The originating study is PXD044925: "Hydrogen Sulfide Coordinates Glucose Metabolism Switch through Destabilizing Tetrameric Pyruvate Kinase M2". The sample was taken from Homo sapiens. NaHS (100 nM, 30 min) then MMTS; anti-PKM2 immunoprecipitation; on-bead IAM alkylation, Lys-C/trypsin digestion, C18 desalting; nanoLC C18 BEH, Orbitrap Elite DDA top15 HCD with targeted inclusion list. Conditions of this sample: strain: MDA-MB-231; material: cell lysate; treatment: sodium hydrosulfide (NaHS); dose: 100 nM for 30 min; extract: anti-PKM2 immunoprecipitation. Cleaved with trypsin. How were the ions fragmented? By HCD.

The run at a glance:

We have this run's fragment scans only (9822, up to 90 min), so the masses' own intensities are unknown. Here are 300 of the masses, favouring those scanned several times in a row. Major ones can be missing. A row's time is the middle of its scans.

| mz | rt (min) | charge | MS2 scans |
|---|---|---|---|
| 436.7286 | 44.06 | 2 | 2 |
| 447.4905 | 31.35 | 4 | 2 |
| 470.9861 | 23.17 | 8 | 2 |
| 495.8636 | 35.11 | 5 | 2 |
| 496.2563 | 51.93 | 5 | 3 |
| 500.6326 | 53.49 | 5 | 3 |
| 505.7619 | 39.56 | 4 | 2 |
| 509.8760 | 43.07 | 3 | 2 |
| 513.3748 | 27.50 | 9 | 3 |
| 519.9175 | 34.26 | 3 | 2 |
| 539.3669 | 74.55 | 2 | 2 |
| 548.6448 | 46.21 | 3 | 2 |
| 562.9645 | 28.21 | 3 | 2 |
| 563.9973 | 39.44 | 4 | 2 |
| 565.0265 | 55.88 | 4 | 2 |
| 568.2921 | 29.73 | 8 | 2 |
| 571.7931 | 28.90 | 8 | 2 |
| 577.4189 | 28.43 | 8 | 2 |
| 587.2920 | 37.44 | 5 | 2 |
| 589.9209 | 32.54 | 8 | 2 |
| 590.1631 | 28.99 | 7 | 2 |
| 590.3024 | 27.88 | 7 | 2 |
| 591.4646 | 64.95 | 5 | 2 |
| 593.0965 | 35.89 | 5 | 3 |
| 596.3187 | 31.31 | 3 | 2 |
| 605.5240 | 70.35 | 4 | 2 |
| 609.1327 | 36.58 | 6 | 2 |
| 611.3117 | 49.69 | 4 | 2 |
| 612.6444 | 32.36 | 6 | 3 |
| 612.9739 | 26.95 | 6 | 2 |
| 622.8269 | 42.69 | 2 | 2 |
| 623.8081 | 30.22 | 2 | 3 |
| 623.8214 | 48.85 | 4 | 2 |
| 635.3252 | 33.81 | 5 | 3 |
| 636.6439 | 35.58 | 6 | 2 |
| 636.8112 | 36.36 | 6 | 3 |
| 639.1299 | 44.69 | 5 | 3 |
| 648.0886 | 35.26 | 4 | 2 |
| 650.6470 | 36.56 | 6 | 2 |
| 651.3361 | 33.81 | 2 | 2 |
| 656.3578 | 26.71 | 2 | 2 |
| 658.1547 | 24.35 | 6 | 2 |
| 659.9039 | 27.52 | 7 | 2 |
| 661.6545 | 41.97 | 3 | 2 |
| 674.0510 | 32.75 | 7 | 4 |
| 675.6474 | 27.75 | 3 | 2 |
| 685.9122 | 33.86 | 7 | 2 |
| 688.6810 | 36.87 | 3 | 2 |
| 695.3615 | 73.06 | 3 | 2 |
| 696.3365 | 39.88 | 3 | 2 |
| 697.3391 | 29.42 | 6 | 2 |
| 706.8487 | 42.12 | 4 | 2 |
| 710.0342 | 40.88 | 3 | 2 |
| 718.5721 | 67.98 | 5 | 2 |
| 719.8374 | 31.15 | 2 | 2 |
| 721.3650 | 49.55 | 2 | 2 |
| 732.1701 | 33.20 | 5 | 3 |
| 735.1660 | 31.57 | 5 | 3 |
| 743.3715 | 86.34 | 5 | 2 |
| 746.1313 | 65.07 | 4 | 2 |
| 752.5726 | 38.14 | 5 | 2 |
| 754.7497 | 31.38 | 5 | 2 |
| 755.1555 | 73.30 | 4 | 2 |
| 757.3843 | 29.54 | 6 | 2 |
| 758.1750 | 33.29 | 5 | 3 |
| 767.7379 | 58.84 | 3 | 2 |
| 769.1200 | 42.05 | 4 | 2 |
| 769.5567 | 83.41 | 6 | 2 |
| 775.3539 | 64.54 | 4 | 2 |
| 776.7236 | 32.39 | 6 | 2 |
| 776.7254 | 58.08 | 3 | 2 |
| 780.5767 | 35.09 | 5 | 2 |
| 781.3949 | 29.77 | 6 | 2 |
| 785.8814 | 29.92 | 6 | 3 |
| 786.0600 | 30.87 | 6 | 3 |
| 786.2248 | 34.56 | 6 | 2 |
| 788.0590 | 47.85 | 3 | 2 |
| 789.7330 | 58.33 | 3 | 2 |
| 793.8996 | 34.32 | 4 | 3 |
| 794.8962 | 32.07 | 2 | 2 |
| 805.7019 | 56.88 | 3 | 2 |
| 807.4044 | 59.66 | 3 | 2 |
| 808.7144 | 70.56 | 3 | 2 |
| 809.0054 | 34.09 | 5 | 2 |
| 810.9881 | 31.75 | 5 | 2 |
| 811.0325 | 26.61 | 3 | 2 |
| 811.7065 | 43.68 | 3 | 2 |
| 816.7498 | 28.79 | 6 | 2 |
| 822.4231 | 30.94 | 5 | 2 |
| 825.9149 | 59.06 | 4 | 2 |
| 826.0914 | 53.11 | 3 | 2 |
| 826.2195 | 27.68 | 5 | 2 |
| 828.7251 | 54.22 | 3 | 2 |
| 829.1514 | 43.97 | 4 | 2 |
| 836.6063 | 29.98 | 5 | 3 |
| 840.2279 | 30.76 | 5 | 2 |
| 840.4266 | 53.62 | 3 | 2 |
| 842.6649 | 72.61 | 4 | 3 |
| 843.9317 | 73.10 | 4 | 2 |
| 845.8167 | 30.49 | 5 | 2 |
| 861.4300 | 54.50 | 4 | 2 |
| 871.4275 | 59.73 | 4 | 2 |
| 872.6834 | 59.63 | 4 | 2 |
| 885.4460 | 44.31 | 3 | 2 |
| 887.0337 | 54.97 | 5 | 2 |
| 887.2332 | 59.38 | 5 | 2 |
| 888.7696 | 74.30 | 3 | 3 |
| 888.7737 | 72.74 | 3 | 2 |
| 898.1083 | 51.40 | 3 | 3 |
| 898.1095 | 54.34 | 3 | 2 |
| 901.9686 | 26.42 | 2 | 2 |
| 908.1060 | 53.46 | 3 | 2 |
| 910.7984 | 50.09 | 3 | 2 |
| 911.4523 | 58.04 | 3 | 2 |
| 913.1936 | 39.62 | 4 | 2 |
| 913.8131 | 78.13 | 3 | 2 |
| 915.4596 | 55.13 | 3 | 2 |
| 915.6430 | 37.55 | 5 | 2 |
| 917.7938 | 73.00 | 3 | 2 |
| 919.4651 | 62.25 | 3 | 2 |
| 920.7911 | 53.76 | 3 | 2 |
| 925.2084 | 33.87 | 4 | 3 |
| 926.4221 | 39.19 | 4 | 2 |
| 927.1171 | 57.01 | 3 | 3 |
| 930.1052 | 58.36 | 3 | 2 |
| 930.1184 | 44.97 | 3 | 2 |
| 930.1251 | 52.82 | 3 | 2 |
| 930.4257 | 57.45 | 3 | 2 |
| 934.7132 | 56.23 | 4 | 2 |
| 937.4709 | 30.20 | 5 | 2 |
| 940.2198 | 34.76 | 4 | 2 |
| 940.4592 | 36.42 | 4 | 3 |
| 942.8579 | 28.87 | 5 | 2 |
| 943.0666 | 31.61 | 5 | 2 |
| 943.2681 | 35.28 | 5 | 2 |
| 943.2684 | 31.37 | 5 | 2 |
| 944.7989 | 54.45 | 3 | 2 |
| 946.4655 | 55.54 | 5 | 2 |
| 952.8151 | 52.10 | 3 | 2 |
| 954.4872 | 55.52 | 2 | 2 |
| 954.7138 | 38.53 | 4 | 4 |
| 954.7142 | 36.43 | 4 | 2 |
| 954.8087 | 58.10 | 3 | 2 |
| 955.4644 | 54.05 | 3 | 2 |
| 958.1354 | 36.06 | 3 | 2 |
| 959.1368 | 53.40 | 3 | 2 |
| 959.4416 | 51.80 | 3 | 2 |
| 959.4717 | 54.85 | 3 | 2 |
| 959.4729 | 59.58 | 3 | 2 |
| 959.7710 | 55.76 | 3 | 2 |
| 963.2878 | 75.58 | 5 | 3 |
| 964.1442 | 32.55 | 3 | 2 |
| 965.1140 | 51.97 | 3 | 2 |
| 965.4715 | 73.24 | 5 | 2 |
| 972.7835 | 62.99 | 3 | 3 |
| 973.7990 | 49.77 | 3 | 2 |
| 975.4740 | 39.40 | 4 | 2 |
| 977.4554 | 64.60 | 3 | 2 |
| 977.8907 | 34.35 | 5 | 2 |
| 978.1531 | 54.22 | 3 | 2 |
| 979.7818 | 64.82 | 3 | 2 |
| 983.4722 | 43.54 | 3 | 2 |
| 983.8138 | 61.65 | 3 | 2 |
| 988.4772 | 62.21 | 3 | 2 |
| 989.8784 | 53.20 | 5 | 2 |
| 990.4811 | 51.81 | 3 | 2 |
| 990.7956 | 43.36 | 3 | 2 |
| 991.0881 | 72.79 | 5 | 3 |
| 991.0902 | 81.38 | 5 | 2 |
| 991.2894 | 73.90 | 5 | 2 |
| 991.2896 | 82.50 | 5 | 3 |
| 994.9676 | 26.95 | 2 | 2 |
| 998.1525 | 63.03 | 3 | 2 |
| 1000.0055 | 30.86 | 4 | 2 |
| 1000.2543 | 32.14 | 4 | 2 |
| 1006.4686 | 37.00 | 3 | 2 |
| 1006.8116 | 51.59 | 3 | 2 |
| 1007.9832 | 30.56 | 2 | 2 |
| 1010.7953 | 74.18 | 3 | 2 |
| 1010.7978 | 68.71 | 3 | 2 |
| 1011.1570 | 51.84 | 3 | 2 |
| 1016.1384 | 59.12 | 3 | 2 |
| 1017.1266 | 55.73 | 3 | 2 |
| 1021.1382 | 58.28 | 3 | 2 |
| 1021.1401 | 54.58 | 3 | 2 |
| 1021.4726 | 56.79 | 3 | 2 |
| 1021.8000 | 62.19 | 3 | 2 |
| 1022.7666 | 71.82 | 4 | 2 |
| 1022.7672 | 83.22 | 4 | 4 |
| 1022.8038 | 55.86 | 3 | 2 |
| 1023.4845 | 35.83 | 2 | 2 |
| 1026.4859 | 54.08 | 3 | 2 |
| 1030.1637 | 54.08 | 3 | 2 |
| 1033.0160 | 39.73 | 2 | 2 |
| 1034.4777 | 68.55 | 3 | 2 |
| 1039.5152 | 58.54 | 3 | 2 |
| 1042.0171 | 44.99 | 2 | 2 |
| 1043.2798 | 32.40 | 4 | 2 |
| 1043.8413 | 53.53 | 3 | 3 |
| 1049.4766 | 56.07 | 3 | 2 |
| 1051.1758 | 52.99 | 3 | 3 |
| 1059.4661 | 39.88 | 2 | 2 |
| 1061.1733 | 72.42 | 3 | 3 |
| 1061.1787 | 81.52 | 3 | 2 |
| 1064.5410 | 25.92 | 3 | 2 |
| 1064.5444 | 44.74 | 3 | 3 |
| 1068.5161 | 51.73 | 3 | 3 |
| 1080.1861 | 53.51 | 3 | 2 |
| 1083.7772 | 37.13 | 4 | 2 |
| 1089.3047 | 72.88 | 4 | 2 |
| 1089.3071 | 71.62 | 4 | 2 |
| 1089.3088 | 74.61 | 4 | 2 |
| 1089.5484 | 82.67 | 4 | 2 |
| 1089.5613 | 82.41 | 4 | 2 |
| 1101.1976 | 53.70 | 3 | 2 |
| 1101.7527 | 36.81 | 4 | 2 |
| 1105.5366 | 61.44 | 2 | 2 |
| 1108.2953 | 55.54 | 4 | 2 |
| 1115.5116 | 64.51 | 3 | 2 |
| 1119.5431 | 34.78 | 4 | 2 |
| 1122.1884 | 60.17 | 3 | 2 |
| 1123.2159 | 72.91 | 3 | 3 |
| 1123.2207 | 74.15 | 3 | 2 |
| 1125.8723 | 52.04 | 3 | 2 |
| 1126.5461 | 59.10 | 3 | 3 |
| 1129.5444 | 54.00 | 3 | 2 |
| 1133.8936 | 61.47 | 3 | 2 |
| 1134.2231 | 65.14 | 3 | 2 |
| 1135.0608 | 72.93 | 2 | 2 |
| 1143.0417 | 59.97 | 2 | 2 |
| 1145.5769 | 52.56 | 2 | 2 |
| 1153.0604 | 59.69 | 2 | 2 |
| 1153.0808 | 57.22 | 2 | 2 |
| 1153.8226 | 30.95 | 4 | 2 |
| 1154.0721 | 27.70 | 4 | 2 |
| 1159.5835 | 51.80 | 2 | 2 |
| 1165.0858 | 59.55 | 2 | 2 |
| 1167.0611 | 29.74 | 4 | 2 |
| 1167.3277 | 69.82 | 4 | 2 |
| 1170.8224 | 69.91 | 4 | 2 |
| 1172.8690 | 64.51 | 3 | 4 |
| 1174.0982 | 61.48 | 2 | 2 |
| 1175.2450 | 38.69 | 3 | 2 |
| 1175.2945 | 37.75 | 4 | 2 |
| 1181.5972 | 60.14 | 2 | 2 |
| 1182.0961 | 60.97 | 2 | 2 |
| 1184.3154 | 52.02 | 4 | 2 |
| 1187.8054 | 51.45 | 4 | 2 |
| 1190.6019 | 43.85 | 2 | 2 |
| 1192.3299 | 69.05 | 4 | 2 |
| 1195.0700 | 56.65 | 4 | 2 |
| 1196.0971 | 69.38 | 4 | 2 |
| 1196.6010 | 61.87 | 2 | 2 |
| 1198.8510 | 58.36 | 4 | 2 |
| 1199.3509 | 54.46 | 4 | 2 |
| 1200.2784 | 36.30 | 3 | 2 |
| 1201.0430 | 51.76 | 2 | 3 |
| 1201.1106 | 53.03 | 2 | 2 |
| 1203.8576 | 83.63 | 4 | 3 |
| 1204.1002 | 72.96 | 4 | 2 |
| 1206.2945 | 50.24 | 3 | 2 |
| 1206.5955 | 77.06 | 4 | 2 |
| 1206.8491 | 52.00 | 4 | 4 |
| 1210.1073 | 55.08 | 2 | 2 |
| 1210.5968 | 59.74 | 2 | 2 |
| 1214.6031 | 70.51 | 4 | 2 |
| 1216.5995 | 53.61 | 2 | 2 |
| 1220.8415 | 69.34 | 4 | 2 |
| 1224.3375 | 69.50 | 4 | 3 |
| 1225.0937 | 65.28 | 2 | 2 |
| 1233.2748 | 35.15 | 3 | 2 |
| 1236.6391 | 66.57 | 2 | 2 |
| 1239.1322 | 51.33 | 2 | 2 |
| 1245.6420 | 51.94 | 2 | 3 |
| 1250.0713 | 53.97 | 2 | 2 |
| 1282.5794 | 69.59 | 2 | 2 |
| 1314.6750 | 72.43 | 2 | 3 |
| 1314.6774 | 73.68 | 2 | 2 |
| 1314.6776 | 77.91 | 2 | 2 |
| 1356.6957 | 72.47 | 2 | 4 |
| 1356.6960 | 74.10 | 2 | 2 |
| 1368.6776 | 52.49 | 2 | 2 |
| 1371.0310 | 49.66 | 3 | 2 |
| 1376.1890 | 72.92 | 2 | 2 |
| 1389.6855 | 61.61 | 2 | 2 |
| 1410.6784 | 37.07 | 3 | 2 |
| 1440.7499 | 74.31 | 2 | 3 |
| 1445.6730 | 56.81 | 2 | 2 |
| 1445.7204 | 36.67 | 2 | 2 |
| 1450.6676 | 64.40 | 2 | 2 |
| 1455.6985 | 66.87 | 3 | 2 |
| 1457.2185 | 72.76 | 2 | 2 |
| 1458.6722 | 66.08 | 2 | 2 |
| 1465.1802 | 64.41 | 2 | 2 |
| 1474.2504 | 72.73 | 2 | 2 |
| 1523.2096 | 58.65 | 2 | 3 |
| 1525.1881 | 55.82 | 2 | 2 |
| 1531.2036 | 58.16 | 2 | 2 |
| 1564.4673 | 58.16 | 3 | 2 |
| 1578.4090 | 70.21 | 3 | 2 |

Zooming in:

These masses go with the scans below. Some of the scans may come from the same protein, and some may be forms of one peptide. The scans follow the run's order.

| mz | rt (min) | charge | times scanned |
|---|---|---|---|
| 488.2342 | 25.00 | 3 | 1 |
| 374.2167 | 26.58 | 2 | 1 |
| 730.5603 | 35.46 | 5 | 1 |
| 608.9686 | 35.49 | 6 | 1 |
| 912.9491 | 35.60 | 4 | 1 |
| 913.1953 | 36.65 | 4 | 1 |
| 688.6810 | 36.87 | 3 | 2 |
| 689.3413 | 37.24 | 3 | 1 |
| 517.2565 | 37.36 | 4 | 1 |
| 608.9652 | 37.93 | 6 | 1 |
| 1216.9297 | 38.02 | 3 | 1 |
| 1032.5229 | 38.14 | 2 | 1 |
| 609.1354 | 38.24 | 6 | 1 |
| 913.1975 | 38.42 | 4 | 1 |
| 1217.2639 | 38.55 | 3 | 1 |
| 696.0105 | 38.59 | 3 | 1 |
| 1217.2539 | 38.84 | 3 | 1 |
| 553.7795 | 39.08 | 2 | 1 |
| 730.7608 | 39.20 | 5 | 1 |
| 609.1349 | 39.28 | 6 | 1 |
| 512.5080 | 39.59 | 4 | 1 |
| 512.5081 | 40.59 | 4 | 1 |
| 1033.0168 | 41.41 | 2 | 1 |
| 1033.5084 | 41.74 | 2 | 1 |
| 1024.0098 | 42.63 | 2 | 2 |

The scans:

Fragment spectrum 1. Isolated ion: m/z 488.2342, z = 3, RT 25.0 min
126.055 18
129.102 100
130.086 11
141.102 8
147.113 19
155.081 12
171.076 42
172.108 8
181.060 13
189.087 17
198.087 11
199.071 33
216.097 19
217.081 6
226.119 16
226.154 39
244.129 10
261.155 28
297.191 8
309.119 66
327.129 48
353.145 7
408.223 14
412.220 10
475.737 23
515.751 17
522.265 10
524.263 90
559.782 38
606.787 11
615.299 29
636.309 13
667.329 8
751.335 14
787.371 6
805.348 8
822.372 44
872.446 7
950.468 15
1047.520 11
Ranking:
  ESQAPKADNNFNK [99%]
Peak labels:
- y1, 147.113
- y2, 261.155
- y3, 408.223
- y4, 522.265
- y5, 636.309
- y6, 751.335
- y7, 822.372
- y8, 950.468
- y8^2, 475.737
- y9, 1047.520
- y9^2, 524.263
- y10^2, 559.782
- y12^2, 667.329
- b2, 217.081
- y1-H2O, 129.102
- y1-NH3, 130.086
- y2-NH3, 244.129
- y7-NH3, 805.348
- y9-NH3^2, 515.751
- y11-NH3^2, 615.299
- b2-H2O, 199.071
- b3-H2O, 327.129
- a2, 189.087
- SQ-H2O internal, 198.087
- SQ internal, 216.097
- PK internal, 226.154
- APK internal, 297.191
- PKAD internal, 412.220

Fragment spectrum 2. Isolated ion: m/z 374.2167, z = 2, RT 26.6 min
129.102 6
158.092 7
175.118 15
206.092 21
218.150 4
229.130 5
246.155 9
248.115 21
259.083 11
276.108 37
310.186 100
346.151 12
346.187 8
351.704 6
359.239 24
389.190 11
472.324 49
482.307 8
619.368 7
Ranking:
  AGM(ox)IALR [90%]
Source protein: 26S proteasome regulatory subunit 6A (PSMC3, P17980)
Peak labels:
- y1, 175.118
- y3, 359.239
- y4, 472.324
- y5, 619.368
- y5^2, 310.186
- b4, 389.190
- y1-NH3, 158.092

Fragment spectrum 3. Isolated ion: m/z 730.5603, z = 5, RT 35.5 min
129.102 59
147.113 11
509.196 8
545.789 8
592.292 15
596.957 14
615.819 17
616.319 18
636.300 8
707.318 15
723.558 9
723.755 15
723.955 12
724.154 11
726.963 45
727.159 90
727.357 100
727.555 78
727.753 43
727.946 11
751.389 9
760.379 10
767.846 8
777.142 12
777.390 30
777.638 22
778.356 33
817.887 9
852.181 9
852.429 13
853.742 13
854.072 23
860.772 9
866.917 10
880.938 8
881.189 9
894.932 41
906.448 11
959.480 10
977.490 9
Ranking:
  EDGNKPGKEDGNGVHVVKPGDTVNDIAKAN(deam)GTTADK [90%]
Peak labels:
- y1, 147.113
- y6, 592.292
- y7, 707.318
- y8, 778.356
- y9, 906.448
- y10, 977.490
- y11^2, 545.789
- y15^2, 760.379
- y16^2, 817.887
- y18^2, 894.932
- y18^3, 596.957
- y22^3, 751.389
- b15^2, 767.846
- b17^2, 866.917
- b23^3, 777.390
- b25^3, 853.742
- y1-H2O, 129.102
- y10-H2O, 959.480
- prec-H2O^5, 726.963
- prec-NH3^5, 727.159
- prec-NH3^5 iso1, 727.357
- prec-NH3^5 iso2, 727.555
- prec-NH3^5 iso3, 727.753
- b25^3 iso1, 854.072

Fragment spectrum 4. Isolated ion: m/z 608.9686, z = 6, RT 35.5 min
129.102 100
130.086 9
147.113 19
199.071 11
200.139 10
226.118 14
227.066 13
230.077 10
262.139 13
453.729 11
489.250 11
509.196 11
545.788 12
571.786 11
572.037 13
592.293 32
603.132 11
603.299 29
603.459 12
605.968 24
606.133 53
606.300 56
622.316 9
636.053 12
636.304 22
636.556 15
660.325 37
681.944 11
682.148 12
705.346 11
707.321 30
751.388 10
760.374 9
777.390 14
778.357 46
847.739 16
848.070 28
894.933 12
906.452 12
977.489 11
Same neutral mass as scan 3, in a different charge state and at about the same time. Shared peaks include scan 3's y6, y7, y8, y9, y10, y11^2, y18^2 and y22^3.
Ranking:
  EDGNKPGKEDGNGVHVVKPGDTVNDIAKAN(deam)GTTADK [90%]
Peak labels:
- y1, 147.113
- y2, 262.139
- y6, 592.293
- y7, 707.321
- y8, 778.357
- y9, 906.452
- y9^2, 453.729
- y10, 977.489
- y10^2, 489.250
- y11^2, 545.788
- y12^2, 603.299
- y13^2, 660.325
- y18^2, 894.933
- y22^3, 751.388
- b23^3, 777.390
- y1-H2O, 129.102
- y1-NH3, 130.086
- b2-H2O, 227.066
- prec-H2O^6, 605.968
- prec-NH3^6, 606.133
- AK internal, 200.139
- ND internal, 230.077
- prec-NH3^6 iso1, 606.300

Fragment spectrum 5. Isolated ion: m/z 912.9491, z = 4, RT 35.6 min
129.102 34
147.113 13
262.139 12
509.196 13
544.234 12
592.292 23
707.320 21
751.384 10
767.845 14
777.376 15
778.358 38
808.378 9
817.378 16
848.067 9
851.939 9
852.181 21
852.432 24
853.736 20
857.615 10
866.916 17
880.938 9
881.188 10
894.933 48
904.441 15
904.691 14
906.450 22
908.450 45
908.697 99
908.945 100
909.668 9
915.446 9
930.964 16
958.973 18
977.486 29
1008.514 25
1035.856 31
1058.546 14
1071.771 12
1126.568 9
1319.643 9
Same neutral mass as scan 4, at another charge and at about the same time. The peaks in common include that scan's y2, y6, y7, y8, y9, y10, y18^2 and y22^3.
Ranking:
  EDGNKPGKEDGNGVHVVKPGDTVNDIAKAN(deam)GTTADK [90%]
Peak labels:
- y1, 147.113
- y2, 262.139
- y6, 592.292
- y7, 707.320
- y8, 778.358
- y9, 906.450
- y10, 977.486
- y13, 1319.643
- y18^2, 894.933
- y19^2, 958.973
- y20^2, 1008.514
- y22^2, 1126.568
- y22^3, 751.384
- y31^3, 1035.856
- b5, 544.234
- b15^2, 767.845
- b16^2, 817.378
- b17^2, 866.916
- b18^2, 930.964
- b23^3, 777.376
- b25^3, 853.736
- y1-H2O, 129.102
- b16-H2O^2, 808.378
- prec-H2O^4, 908.450
- prec-NH3^4, 908.697
- prec-NH3^4 iso1, 908.945

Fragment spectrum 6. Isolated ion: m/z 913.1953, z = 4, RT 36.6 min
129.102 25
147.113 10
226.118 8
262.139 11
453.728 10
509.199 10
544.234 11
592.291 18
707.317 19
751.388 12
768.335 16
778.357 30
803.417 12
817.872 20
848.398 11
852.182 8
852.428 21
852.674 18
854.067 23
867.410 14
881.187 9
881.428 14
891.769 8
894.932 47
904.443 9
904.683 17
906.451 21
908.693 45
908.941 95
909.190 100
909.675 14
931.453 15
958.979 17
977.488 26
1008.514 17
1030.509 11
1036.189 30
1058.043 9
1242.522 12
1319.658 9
Relative to scan 4, this peptide measures about 0.98 Da heavier. Shared peaks include that scan's y6, y7, y8, y9, y9^2, y10, y18^2 and y22^3.
Ranking:
  EDGNKPGKEDGN(deam)GVHVVKPGDTVNDIAKAN(deam)GTTADK [80%]
  another sequence or form [20%]
Peak labels:
- y1, 147.113
- y2, 262.139
- y6, 592.291
- y7, 707.317
- y8, 778.357
- y9, 906.451
- y9^2, 453.728
- y10, 977.488
- y18^2, 894.932
- y19^2, 958.979
- y20^2, 1008.514
- y21^2, 1058.043
- y22^3, 751.388
- y24^3, 803.417
- b5, 544.234
- b12, 1242.522
- b15^2, 768.335
- b16^2, 817.872
- b17^2, 867.410
- b18^2, 931.453
- b25^3, 854.067
- b26^3, 891.769
- y1-H2O, 129.102
- prec-H2O^4, 908.693
- prec-NH3^4, 908.941
- prec-NH3^4 iso1, 909.190

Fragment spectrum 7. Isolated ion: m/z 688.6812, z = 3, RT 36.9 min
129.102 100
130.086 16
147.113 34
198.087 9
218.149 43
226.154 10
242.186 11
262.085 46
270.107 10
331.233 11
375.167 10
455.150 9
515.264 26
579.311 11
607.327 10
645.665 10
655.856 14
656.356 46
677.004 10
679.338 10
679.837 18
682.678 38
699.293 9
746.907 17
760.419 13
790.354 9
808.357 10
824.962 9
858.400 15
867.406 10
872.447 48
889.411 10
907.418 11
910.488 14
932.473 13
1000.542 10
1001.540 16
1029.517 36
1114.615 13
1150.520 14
Ranking:
  EDGNGVHVVKPGDTVNDIAK [99%]
Peak labels:
- y1, 147.113
- y2, 218.149
- y3, 331.233
- y7, 760.419
- y9, 932.473
- y10, 1029.517
- y10^2, 515.264
- y11^2, 579.311
- y14^2, 746.907
- y18^2, 910.488
- y18^3, 607.327
- y19^3, 645.665
- b8, 808.357
- b9, 907.418
- b17^2, 867.406
- y1-H2O, 129.102
- y1-NH3, 130.086
- b5-H2O, 455.150
- b8-H2O, 790.354
- b9-H2O, 889.411
- b17-H2O^2, 858.400
- prec-H2O^3, 682.678
- KP internal, 226.154
- PGD internal, 270.107

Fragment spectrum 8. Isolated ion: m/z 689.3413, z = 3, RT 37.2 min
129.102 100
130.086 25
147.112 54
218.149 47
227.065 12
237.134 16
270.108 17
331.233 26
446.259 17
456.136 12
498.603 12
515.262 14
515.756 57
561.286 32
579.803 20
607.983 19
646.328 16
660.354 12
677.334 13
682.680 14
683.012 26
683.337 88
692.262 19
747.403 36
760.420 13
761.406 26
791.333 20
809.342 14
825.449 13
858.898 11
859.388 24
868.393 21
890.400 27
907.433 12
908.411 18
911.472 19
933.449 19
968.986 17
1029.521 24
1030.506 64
Compared with scan 7, this peptide measures about 1.98 Da heavier. Shared peaks include that scan's y1, y2 and y3. Moved by the same mass, divided by the ion's charge: that scan's b17^2 to 868.393, y18^2 to 911.472, y18^3 to 607.983, y19^3 to 646.328.
Ranking:
  EDGN(deam)GVHVVKPGDTVN(deam)DIAK [95%]
Peak labels:
- y1, 147.112
- y2, 218.149
- y3, 331.233
- y4, 446.259
- y5, 561.286
- y6, 660.354
- y7, 761.406
- y9, 933.449
- y10, 1030.506
- y10^2, 515.756
- y11^2, 579.803
- y14^2, 747.403
- y16^2, 825.449
- y18^2, 911.472
- y18^3, 607.983
- y19^2, 968.986
- y19^3, 646.328
- b8, 809.342
- b9, 908.411
- b17^2, 868.393
- y1-H2O, 129.102
- y1-NH3, 130.086
- b2-H2O, 227.065
- b5-H2O, 456.136
- b7-H2O, 692.262
- b8-H2O, 791.333
- b9-H2O, 890.400
- prec-H2O^3, 683.337
- VH internal, 237.134
- PGD internal, 270.108

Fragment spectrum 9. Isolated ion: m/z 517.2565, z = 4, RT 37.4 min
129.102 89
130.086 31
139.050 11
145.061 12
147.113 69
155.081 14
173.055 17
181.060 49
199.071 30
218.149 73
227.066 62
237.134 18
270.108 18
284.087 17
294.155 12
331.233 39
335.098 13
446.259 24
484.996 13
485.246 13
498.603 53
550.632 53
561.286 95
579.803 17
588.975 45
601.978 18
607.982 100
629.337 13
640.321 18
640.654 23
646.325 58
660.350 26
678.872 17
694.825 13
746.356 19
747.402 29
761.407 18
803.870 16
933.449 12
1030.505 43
Same neutral mass as scan 8, at another charge and at about the same time. The peaks in common include that scan's y6, y7, y9, y10, y11^2, y14^2, y18^3 and y19^3.
Ranking:
  EDGN(deam)GVHVVKPGDTVN(deam)DIAK [90%]
Peak labels:
- y1, 147.113
- y2, 218.149
- y3, 331.233
- y4, 446.259
- y5, 561.286
- y6, 660.350
- y7, 761.407
- y9, 933.449
- y10, 1030.505
- y11^2, 579.803
- y12^2, 629.337
- y13^2, 678.872
- y14^2, 747.402
- y14^3, 498.603
- y16^3, 550.632
- y17^3, 588.975
- y18^3, 607.982
- y19^3, 646.325
- y19^4, 484.996
- y1-H2O, 129.102
- y1-NH3, 130.086
- b2-H2O, 227.066
- b3-H2O, 284.087
- b14-H2O^2, 694.825
- DG-CO internal, 145.061
- PG internal, 155.081
- DG internal, 173.055
- VH internal, 237.134
- PGD internal, 270.108
- GVH internal, 294.155
- y19^4 iso1, 485.246

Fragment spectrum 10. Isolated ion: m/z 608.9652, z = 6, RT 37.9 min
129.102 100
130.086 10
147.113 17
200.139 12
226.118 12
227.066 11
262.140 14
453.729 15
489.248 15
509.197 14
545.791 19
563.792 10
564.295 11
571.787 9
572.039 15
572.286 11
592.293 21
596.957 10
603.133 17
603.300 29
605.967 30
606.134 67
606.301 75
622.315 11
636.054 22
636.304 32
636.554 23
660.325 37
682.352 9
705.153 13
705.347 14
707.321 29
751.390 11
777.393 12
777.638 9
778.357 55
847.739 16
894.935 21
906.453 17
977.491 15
The same neutral mass as scan 3, at another charge, but 2 min later. Shared peaks include scan 3's y7, y8, y9, y10, y11^2, y18^2, y18^3 and y22^3.
Ranking:
  EDGNKPGKEDGNGVHVVKPGDTVNDIAKAN(deam)GTTADK [90%]
Peak labels:
- y1, 147.113
- y2, 262.140
- y6, 592.293
- y7, 707.321
- y8, 778.357
- y9, 906.453
- y9^2, 453.729
- y10, 977.491
- y10^2, 489.248
- y11^2, 545.791
- y12^2, 603.300
- y13^2, 660.325
- y18^2, 894.935
- y18^3, 596.957
- y22^3, 751.390
- y1-H2O, 129.102
- y1-NH3, 130.086
- b2-H2O, 227.066
- prec-H2O^6, 605.967
- prec-NH3^6, 606.134
- AK internal, 200.139
- prec-NH3^6 iso1, 606.301

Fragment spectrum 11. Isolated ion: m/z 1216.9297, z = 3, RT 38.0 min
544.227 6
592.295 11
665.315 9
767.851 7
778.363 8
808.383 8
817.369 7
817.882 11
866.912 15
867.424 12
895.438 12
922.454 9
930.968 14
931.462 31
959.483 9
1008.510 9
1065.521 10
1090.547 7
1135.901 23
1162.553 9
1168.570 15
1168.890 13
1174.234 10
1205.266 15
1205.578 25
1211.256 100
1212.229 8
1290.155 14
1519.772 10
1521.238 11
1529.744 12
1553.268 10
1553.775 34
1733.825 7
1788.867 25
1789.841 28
The same neutral mass as scan 5, in a different charge state, but 2 min later. Recurring here: that scan's b5, b15^2, b16^2, b17^2, b18^2, y6, y8 and y20^2.
Ranking:
  EDGNKPGKEDGNGVHVVKPGDTVNDIAKAN(deam)GTTADK [85%]
  another sequence or form [15%]
Peak labels:
- y6, 592.295
- y8, 778.363
- y12, 1205.578
- y15, 1519.772
- y16^2, 817.882
- y18, 1788.867
- y20^2, 1008.510
- y26^2, 1290.155
- y31^2, 1553.268
- b5, 544.227
- b15^2, 767.851
- b16^2, 817.369
- b17^2, 866.912
- b18^2, 930.968
- b21^2, 1065.521
- y10-H2O, 959.483
- b8-H2O, 808.383
- b18-NH3^2, 922.454
- prec-NH3^3, 1211.256
- y31^2 iso1, 1553.775

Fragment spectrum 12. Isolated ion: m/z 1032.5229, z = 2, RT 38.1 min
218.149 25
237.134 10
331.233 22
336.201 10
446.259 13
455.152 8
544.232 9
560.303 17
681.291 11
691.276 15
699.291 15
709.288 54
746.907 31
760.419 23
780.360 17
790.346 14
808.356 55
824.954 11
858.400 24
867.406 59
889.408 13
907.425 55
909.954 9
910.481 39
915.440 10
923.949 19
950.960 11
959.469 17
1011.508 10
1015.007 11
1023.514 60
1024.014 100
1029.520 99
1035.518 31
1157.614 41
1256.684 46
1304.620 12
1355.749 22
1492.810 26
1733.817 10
Same neutral mass as scan 7, in a different charge state. The peaks in common include scan 7's b9, b17^2, y2, y3, y7, y10, y14^2 and y18^2.
Ranking:
  EDGNGVHVVKPGDTVNDIAK [99%]
Peak labels:
- y2, 218.149
- y3, 331.233
- y4, 446.259
- y5, 560.303
- y7, 760.419
- y10, 1029.520
- y11, 1157.614
- y12, 1256.684
- y13, 1355.749
- y14, 1492.810
- y14^2, 746.907
- y16^2, 824.954
- y18^2, 910.481
- b7, 709.288
- b8, 808.356
- b9, 907.425
- b10, 1035.518
- b13, 1304.620
- b17, 1733.817
- b17^2, 867.406
- b18^2, 923.949
- b19^2, 959.469
- y9-NH3, 915.440
- y10-H2O, 1011.508
- b5-H2O, 455.152
- b7-H2O, 691.276
- b8-H2O, 790.346
- b9-H2O, 889.408
- b17-H2O^2, 858.400
- b19-NH3^2, 950.960
- a7, 681.291
- a8, 780.360
- prec-H2O^2, 1023.514
- prec-NH3^2, 1024.014
- VH internal, 237.134
- VHV internal, 336.201

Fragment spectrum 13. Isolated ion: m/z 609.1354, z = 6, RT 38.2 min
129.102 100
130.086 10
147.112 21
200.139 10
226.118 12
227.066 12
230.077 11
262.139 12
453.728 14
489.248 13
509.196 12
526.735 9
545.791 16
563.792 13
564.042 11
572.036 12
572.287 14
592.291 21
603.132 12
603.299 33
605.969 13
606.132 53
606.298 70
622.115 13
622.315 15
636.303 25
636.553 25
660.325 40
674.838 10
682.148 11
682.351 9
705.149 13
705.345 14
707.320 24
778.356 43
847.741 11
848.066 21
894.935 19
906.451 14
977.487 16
Ranking:
  EDGNKPGKEDGNGVHVVKPGDTVNDIAKAN(deam)GTTADK via the M+1 peak [55%]
  EDGNKPGKEDGN(deam)GVHVVKPGDTVNDIAKAN(deam)GTTADK [25%]
  EDGN(deam)KPGKEDGNGVHVVKPGDTVNDIAKAN(deam)GTTADK [5%]
Peak labels for the first candidate:
- y1, 147.112
- y2, 262.139
- y6, 592.291
- y7, 707.320
- y8, 778.356
- y9, 906.451
- y9^2, 453.728
- y10, 977.487
- y10^2, 489.248
- y11^2, 545.791
- y12^2, 603.299
- y13^2, 660.325
- y18^2, 894.935
- y1-H2O, 129.102
- y1-NH3, 130.086
- b2-H2O, 227.066
- b10-H2O^2, 526.735
- prec-H2O^6, 605.969
- prec-NH3^6, 606.132
- AK internal, 200.139
- ND internal, 230.077
- prec-NH3^6 iso1, 606.298

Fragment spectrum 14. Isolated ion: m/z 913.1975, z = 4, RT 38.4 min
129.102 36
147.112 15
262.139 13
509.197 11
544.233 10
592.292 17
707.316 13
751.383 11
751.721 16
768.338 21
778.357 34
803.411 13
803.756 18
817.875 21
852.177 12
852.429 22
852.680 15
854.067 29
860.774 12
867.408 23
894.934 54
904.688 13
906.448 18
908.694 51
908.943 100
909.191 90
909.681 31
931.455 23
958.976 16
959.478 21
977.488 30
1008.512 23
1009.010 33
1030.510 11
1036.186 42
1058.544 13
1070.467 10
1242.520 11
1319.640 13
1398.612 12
Relative to scan 4, the neutral mass is about 0.99 Da heavier. Shared peaks include that scan's y2, y6, y7, y8, y9, y10, y18^2 and y22^3.
Ranking:
  EDGNKPGKEDGN(deam)GVHVVKPGDTVNDIAKAN(deam)GTTADK [95%]
Peak labels:
- y1, 147.112
- y2, 262.139
- y6, 592.292
- y7, 707.316
- y8, 778.357
- y9, 906.448
- y10, 977.488
- y13, 1319.640
- y18^2, 894.934
- y19^2, 958.976
- y22^3, 751.383
- y24^3, 803.411
- y26^3, 860.774
- y31^3, 1036.186
- y34^4, 852.177
- b5, 544.233
- b10, 1070.467
- b12, 1242.520
- b14, 1398.612
- b15^2, 768.338
- b16^2, 817.875
- b17^2, 867.408
- b18^2, 931.455
- b25^3, 854.067
- y1-H2O, 129.102
- y10-H2O, 959.478
- prec-H2O^4, 908.694
- prec-NH3^4, 908.943
- y22^3 iso1, 751.721
- y34^4 iso1, 852.429
- y34^4 iso2, 852.680
- prec-NH3^4 iso1, 909.191

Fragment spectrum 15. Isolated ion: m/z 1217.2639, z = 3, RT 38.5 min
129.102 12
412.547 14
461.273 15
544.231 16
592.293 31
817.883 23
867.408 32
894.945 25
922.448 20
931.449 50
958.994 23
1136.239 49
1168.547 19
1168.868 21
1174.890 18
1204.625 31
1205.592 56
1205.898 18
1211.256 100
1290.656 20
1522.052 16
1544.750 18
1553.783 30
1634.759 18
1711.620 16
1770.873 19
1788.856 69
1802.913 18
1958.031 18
The same neutral mass as scan 14, in a different charge state and at about the same time. Recurring here: that scan's b5, b16^2, b17^2, b18^2, y6, y18^2 and y19^2.
Ranking:
  EDGNKPGKEDGN(deam)GVHVVKPGDTVNDIAKAN(deam)GTTADK [55%]
  another sequence or form [45%]
Peak labels:
- y6, 592.293
- y12, 1205.592
- y18, 1788.856
- y18^2, 894.945
- y19^2, 958.994
- y24^2, 1204.625
- y26^2, 1290.656
- y31^2, 1553.783
- b5, 544.231
- b16, 1634.759
- b16^2, 817.883
- b17^2, 867.408
- b18^2, 931.449
- y1-H2O, 129.102
- y18-H2O, 1770.873
- y31-H2O^2, 1544.750
- b18-H2O^2, 922.448
- prec-H2O^3, 1211.256

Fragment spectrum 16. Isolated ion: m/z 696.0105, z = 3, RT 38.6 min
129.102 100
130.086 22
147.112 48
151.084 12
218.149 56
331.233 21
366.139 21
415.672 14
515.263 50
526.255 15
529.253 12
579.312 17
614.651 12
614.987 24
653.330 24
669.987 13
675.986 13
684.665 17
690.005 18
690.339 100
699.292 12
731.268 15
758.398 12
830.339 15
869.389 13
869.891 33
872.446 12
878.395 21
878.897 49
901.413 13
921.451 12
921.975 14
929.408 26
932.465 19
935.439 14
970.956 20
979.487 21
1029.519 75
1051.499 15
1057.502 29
Ranking:
  EDGNGVHVVKPGDTVNDIAK and a sodium ion in place of a proton (+21.982 Da), position not fixed by the fragments [40%]
  another sequence or form [60%]
Peak labels:
- y1, 147.112
- y2, 218.149
- y3, 331.233
- y9, 932.465
- y10, 1029.519
- y10^2, 515.263
- y11^2, 579.312
- b7, 731.268
- b7^2, 366.139
- b8, 830.339
- b8^2, 415.672
- b9, 929.408
- b10, 1057.502
- b10^2, 529.253
- b17^2, 878.395
- y1-H2O, 129.102
- y1-NH3, 130.086
- b17-H2O^2, 869.389
- b17-NH3^2, 869.891
- a9, 901.413
- prec-H2O^3, 690.005
- prec-NH3^3, 690.339

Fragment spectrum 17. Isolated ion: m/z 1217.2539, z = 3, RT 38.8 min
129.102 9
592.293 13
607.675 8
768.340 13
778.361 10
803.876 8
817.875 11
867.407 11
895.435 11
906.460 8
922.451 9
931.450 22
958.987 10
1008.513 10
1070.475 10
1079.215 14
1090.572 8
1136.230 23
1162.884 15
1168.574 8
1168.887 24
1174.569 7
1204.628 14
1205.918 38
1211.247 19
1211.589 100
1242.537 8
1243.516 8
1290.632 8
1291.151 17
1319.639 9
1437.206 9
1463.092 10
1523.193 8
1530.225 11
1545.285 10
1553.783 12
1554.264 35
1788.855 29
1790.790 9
Same neutral mass as scan 14, at another charge and at about the same time. The peaks in common include that scan's b16^2, b17^2, b18^2, y6, y8, y9, y13 and y19^2.
Ranking:
  EDGNKPGKEDGN(deam)GVHVVKPGDTVNDIAKAN(deam)GTTADK [90%]
Peak labels:
- y6, 592.293
- y8, 778.361
- y9, 906.460
- y11, 1090.572
- y13, 1319.639
- y18, 1788.855
- y19^2, 958.987
- y24^2, 1204.628
- y26^2, 1290.632
- y31^2, 1553.783
- b10, 1070.475
- b12, 1242.537
- b15^2, 768.340
- b16^2, 817.875
- b17^2, 867.407
- b18^2, 931.450
- b20^2, 1008.513
- y1-H2O, 129.102
- y31-NH3^2, 1545.285
- b18-H2O^2, 922.451
- prec-H2O^3, 1211.247
- prec-NH3^3, 1211.589

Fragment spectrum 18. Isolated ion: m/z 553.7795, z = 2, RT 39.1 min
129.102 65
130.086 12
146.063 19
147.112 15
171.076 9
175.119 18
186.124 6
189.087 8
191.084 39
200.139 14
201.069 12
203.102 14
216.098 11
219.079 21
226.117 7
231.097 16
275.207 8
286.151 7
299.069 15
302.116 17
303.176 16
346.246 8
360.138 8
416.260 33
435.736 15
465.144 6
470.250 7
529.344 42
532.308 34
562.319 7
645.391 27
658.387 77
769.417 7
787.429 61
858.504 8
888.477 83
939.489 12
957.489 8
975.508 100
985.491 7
Ranking:
  MSTEEIIQR [99%]
Source protein: 26S proteasome regulatory subunit 6A (PSMC3, P17980)
Peak labels:
- y1, 175.119
- y2, 303.176
- y3, 416.260
- y4, 529.344
- y5, 658.387
- y6, 787.429
- y7, 888.477
- y8, 975.508
- b2, 219.079
- y2-NH3, 286.151
- y6-H2O, 769.417
- y7-H2O^2, 435.736
- y8-H2O, 957.489
- b2-H2O, 201.069
- b3-H2O, 302.116
- a2, 191.084
- ST-H2O internal, 171.076
- ST internal, 189.087
- TE-CO internal, 203.102
- TE internal, 231.097
- TEE internal, 360.138

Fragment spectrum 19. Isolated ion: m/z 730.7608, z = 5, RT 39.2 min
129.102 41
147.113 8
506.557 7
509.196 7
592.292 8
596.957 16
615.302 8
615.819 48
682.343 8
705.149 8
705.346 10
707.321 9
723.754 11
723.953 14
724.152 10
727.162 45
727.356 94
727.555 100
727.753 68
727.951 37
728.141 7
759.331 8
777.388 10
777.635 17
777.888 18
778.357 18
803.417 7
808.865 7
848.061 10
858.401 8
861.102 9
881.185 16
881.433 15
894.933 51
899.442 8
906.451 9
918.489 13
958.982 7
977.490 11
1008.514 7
Ranking:
  EDGNKPGKEDGNGVHVVKPGDTVNDIAKAN(deam)GTTADK via the M+1 peak [50%]
  EDGNKPGKEDGN(deam)GVHVVKPGDTVNDIAKAN(deam)GTTADK [30%]
  EDGN(deam)KPGKEDGNGVHVVKPGDTVNDIAKAN(deam)GTTADK [5%]
  another sequence or form [15%]
Peak labels for the first candidate:
- y1, 147.113
- y6, 592.292
- y7, 707.321
- y8, 778.357
- y9, 906.451
- y10, 977.490
- y18^2, 894.933
- y18^3, 596.957
- y19^2, 958.982
- y20^2, 1008.514
- y24^3, 803.417
- b23^3, 777.388
- y1-H2O, 129.102
- b15-NH3^2, 759.331
- b16-NH3^2, 808.865
- b17-NH3^2, 858.401
- prec-NH3^5, 727.162
- prec-NH3^5 iso1, 727.356
- prec-NH3^5 iso2, 727.555
- prec-NH3^5 iso3, 727.753

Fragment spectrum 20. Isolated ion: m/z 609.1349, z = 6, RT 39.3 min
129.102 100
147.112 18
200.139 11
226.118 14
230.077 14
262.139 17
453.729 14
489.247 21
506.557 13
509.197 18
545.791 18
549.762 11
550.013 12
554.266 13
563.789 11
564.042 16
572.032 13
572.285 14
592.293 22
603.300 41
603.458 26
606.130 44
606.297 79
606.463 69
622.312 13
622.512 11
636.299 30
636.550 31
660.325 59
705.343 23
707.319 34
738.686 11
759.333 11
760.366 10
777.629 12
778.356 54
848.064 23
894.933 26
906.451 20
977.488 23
Ranking:
  EDGNKPGKEDGNGVHVVKPGDTVNDIAKAN(deam)GTTADK via the M+1 peak [45%]
  EDGNKPGKEDGN(deam)GVHVVKPGDTVNDIAKAN(deam)GTTADK [35%]
  EDGN(deam)KPGKEDGNGVHVVKPGDTVNDIAKAN(deam)GTTADK [5%]
  another sequence or form [15%]
Peak labels for the first candidate:
- y1, 147.112
- y2, 262.139
- y6, 592.293
- y7, 707.319
- y8, 778.356
- y9, 906.451
- y9^2, 453.729
- y10, 977.488
- y10^2, 489.247
- y11^2, 545.791
- y12^2, 603.300
- y13^2, 660.325
- y18^2, 894.933
- y1-H2O, 129.102
- b15-NH3^2, 759.333
- prec-NH3^6, 606.130
- AK internal, 200.139
- ND internal, 230.077
- prec-NH3^6 iso1, 606.297
- prec-NH3^6 iso2, 606.463

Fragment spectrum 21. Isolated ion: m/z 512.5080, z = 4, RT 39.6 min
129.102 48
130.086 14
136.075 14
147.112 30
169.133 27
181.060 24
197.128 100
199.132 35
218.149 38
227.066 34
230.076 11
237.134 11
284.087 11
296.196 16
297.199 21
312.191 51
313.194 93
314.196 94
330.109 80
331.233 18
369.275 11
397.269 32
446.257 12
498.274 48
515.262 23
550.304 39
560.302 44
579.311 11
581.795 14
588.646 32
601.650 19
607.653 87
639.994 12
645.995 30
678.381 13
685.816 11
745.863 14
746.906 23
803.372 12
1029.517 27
Against scan 7, this peptide measures about 17.02 Da lighter. Recurring here: scan 7's y1, y2, y3, y10, y10^2, y11^2 and y14^2. Moved by the same mass, divided by the ion's charge: that scan's y18^3 to 601.650, y19^3 to 639.994.
Ranking:
  EDGN(-nh3)GVHVVKPGDTVNDIAK [70%]
  another sequence or form [30%]
Peak labels:
- y1, 147.112
- y2, 218.149
- y3, 331.233
- y4, 446.257
- y5, 560.302
- y10, 1029.517
- y10^2, 515.262
- y11^2, 579.311
- y13^2, 678.381
- y14^2, 746.906
- y14^3, 498.274
- y16^3, 550.304
- y18^3, 601.650
- y19^3, 639.994
- y1-H2O, 129.102
- y1-NH3, 130.086
- b2-H2O, 227.066
- b3-H2O, 284.087
- b14-H2O^2, 685.816

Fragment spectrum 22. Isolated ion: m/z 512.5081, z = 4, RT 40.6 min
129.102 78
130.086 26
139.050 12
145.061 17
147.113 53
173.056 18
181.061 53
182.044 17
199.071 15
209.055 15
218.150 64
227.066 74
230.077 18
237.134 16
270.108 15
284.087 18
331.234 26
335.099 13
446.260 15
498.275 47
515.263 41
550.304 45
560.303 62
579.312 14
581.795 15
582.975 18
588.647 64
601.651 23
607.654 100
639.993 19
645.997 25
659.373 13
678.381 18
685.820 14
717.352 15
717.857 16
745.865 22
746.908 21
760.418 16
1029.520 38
Relative to scan 7, the neutral mass is about 17.02 Da lighter. The peaks in common include scan 7's y1, y2, y3, y7, y10, y10^2, y11^2 and y14^2. Moved by the same mass, divided by the ion's charge: scan 7's y18^3 to 601.651, y19^3 to 639.993.
Ranking:
  EDGN(-nh3)GVHVVKPGDTVNDIAK [70%]
  another sequence or form [30%]
Peak labels:
- y1, 147.113
- y2, 218.150
- y3, 331.234
- y4, 446.260
- y5, 560.303
- y6, 659.373
- y7, 760.418
- y10, 1029.520
- y10^2, 515.263
- y11^2, 579.312
- y13^2, 678.381
- y14^2, 746.908
- y14^3, 498.275
- y16^3, 550.304
- y18^3, 601.651
- y19^3, 639.993
- y1-H2O, 129.102
- y1-NH3, 130.086
- b2-H2O, 227.066
- b3-H2O, 284.087
- b14-H2O^2, 685.820
- DG-CO internal, 145.061
- DG internal, 173.056
- ND internal, 230.077
- VH internal, 237.134
- PGD internal, 270.108

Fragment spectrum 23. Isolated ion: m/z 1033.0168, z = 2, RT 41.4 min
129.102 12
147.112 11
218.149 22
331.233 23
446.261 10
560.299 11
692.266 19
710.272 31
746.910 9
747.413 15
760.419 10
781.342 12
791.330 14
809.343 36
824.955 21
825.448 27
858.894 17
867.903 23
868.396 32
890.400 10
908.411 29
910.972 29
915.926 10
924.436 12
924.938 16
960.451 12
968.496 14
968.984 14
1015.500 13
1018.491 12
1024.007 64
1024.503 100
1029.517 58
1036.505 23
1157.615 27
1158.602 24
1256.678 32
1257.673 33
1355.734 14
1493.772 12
Compared with scan 9, the neutral mass is about 0.98 Da lighter. Shared peaks include scan 9's y1, y2, y3 and y4. Moved by the same mass, divided by the ion's charge: that scan's y5 to 560.299, y7 to 760.419, y10 to 1029.517, y14^2 to 746.910.
Ranking:
  EDGN(deam)GVHVVKPGDTVNDIAK [95%]
Peak labels:
- y1, 147.112
- y2, 218.149
- y3, 331.233
- y4, 446.261
- y5, 560.299
- y7, 760.419
- y10, 1029.517
- y11, 1157.615
- y12, 1256.678
- y13, 1355.734
- y14^2, 746.910
- y16^2, 824.955
- y18^2, 910.972
- y19^2, 968.496
- b7, 710.272
- b8, 809.343
- b9, 908.411
- b10, 1036.505
- b17^2, 867.903
- b18^2, 924.436
- y1-H2O, 129.102
- b7-H2O, 692.266
- b8-H2O, 791.330
- b9-H2O, 890.400
- b10-H2O, 1018.491
- b17-H2O^2, 858.894
- b18-NH3^2, 915.926
- a8, 781.342
- prec-H2O^2, 1024.007
- prec-NH3^2, 1024.503
- y14^2 iso1, 747.413
- b18^2 iso1, 924.938
- y12 iso1, 1257.673

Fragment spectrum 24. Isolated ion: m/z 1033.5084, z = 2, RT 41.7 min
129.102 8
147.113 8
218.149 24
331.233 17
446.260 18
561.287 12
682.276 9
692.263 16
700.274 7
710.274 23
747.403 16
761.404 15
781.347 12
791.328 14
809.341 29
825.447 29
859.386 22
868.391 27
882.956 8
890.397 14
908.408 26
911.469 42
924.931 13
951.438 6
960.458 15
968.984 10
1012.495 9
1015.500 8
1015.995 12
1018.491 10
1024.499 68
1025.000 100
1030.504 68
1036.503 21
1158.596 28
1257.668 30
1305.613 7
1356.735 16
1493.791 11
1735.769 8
Same neutral mass as scan 8, at another charge, but 5 min later. Recurring here: scan 8's y4, y5, y7, y10, y14^2, y16^2, y18^2 and y19^2.
Ranking:
  EDGN(deam)GVHVVKPGDTVN(deam)DIAK [99%]
Peak labels:
- y1, 147.113
- y2, 218.149
- y3, 331.233
- y4, 446.260
- y5, 561.287
- y7, 761.404
- y10, 1030.504
- y11, 1158.596
- y12, 1257.668
- y13, 1356.735
- y14, 1493.791
- y14^2, 747.403
- y16^2, 825.447
- y17^2, 882.956
- y18^2, 911.469
- y19^2, 968.984
- b7, 710.274
- b8, 809.341
- b9, 908.408
- b10, 1036.503
- b13, 1305.613
- b17, 1735.769
- b17^2, 868.391
- b18^2, 924.931
- b19^2, 960.458
- y1-H2O, 129.102
- y10-H2O, 1012.495
- b7-H2O, 692.263
- b8-H2O, 791.328
- b9-H2O, 890.397
- b10-H2O, 1018.491
- b17-H2O^2, 859.386
- b19-H2O^2, 951.438
- a7, 682.276
- a8, 781.347
- prec-H2O^2, 1024.499
- prec-NH3^2, 1025.000

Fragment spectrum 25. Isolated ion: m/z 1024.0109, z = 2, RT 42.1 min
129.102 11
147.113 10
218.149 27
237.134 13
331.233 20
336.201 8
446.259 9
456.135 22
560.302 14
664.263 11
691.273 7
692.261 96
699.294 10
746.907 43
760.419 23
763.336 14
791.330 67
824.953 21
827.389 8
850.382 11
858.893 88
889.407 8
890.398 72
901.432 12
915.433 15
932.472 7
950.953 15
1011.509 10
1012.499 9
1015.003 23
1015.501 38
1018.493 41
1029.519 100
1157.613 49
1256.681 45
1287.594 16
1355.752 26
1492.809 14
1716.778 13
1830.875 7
Relative to scan 7, the neutral mass is about 17.01 Da lighter. The peaks in common include scan 7's y1, y2, y3, y7, y9, y10 and y14^2. Moved by the same mass, divided by the ion's charge: scan 7's b8 to 791.330, b9 to 890.398, b17^2 to 858.893.
Ranking:
  EDGN(-nh3)GVHVVKPGDTVNDIAK [70%]
  another sequence or form [30%]
Peak labels:
- y1, 147.113
- y2, 218.149
- y3, 331.233
- y4, 446.259
- y5, 560.302
- y7, 760.419
- y9, 932.472
- y10, 1029.519
- y11, 1157.613
- y12, 1256.681
- y13, 1355.752
- y14, 1492.809
- y14^2, 746.907
- y16^2, 824.953
- b5, 456.135
- b7, 692.261
- b8, 791.330
- b9, 890.398
- b10, 1018.493
- b13, 1287.594
- b17, 1716.778
- b17^2, 858.893
- b18^2, 915.433
- b19^2, 950.953
- y1-H2O, 129.102
- y10-H2O, 1011.509
- y10-NH3, 1012.499
- b17-NH3^2, 850.382
- a7, 664.263
- a8, 763.336
- prec-H2O^2, 1015.003
- prec-NH3^2, 1015.501
- VH internal, 237.134
- VHV internal, 336.201

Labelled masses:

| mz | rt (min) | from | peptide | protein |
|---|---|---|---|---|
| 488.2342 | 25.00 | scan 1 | ESQAPKADNNFNK | - |
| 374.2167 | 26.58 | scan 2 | AGM(ox)IALR | PSMC3 |
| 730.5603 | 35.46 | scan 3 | EDGNKPGKEDGNGVHVVKPGDTVNDIAKAN(deam)GTTADK | - |
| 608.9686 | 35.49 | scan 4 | EDGNKPGKEDGNGVHVVKPGDTVNDIAKAN(deam)GTTADK | - |
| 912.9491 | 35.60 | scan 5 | EDGNKPGKEDGNGVHVVKPGDTVNDIAKAN(deam)GTTADK | - |
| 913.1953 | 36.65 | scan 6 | EDGNKPGKEDGN(deam)GVHVVKPGDTVNDIAKAN(deam)GTTADK (uncertain) | - |
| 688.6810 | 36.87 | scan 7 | EDGNGVHVVKPGDTVNDIAK | - |
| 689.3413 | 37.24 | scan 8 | EDGN(deam)GVHVVKPGDTVN(deam)DIAK | - |
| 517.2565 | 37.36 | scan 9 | EDGN(deam)GVHVVKPGDTVN(deam)DIAK | - |
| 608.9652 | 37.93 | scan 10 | EDGNKPGKEDGNGVHVVKPGDTVNDIAKAN(deam)GTTADK | - |
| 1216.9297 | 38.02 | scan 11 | EDGNKPGKEDGNGVHVVKPGDTVNDIAKAN(deam)GTTADK | - |
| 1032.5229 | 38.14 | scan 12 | EDGNGVHVVKPGDTVNDIAK | - |
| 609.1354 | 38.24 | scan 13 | EDGNKPGKEDGNGVHVVKPGDTVNDIAKAN(deam)GTTADK via the M+1 peak (modification uncertain) | - |
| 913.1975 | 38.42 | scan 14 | EDGNKPGKEDGN(deam)GVHVVKPGDTVNDIAKAN(deam)GTTADK | - |
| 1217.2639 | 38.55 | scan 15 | EDGNKPGKEDGN(deam)GVHVVKPGDTVNDIAKAN(deam)GTTADK (uncertain) | - |
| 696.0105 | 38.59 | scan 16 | EDGNGVHVVKPGDTVNDIAK with a sodium ion in place of a proton (+21.982 Da); the site is not settled (only a guess) | - |
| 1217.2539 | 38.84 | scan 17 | EDGNKPGKEDGN(deam)GVHVVKPGDTVNDIAKAN(deam)GTTADK | - |
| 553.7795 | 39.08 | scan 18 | MSTEEIIQR | PSMC3 |
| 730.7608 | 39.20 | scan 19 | EDGNKPGKEDGNGVHVVKPGDTVNDIAKAN(deam)GTTADK via the M+1 peak (only a guess) | - |
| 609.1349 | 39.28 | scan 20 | EDGNKPGKEDGNGVHVVKPGDTVNDIAKAN(deam)GTTADK via the M+1 peak (modification uncertain) | - |
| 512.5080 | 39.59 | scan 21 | EDGN(-nh3)GVHVVKPGDTVNDIAK (uncertain) | - |
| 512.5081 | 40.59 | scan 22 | EDGN(-nh3)GVHVVKPGDTVNDIAK (uncertain) | - |
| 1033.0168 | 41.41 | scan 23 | EDGN(deam)GVHVVKPGDTVNDIAK | - |
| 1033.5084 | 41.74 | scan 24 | EDGN(deam)GVHVVKPGDTVN(deam)DIAK | - |
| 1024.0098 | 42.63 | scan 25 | EDGN(-nh3)GVHVVKPGDTVNDIAK (uncertain) | - |

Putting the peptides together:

- Scans 2 and 18: 2 peptides of 26S proteasome regulatory subunit 6A (PSMC3, P17980). These scans cover residues 36-44 and 403-409 of its 439 residues.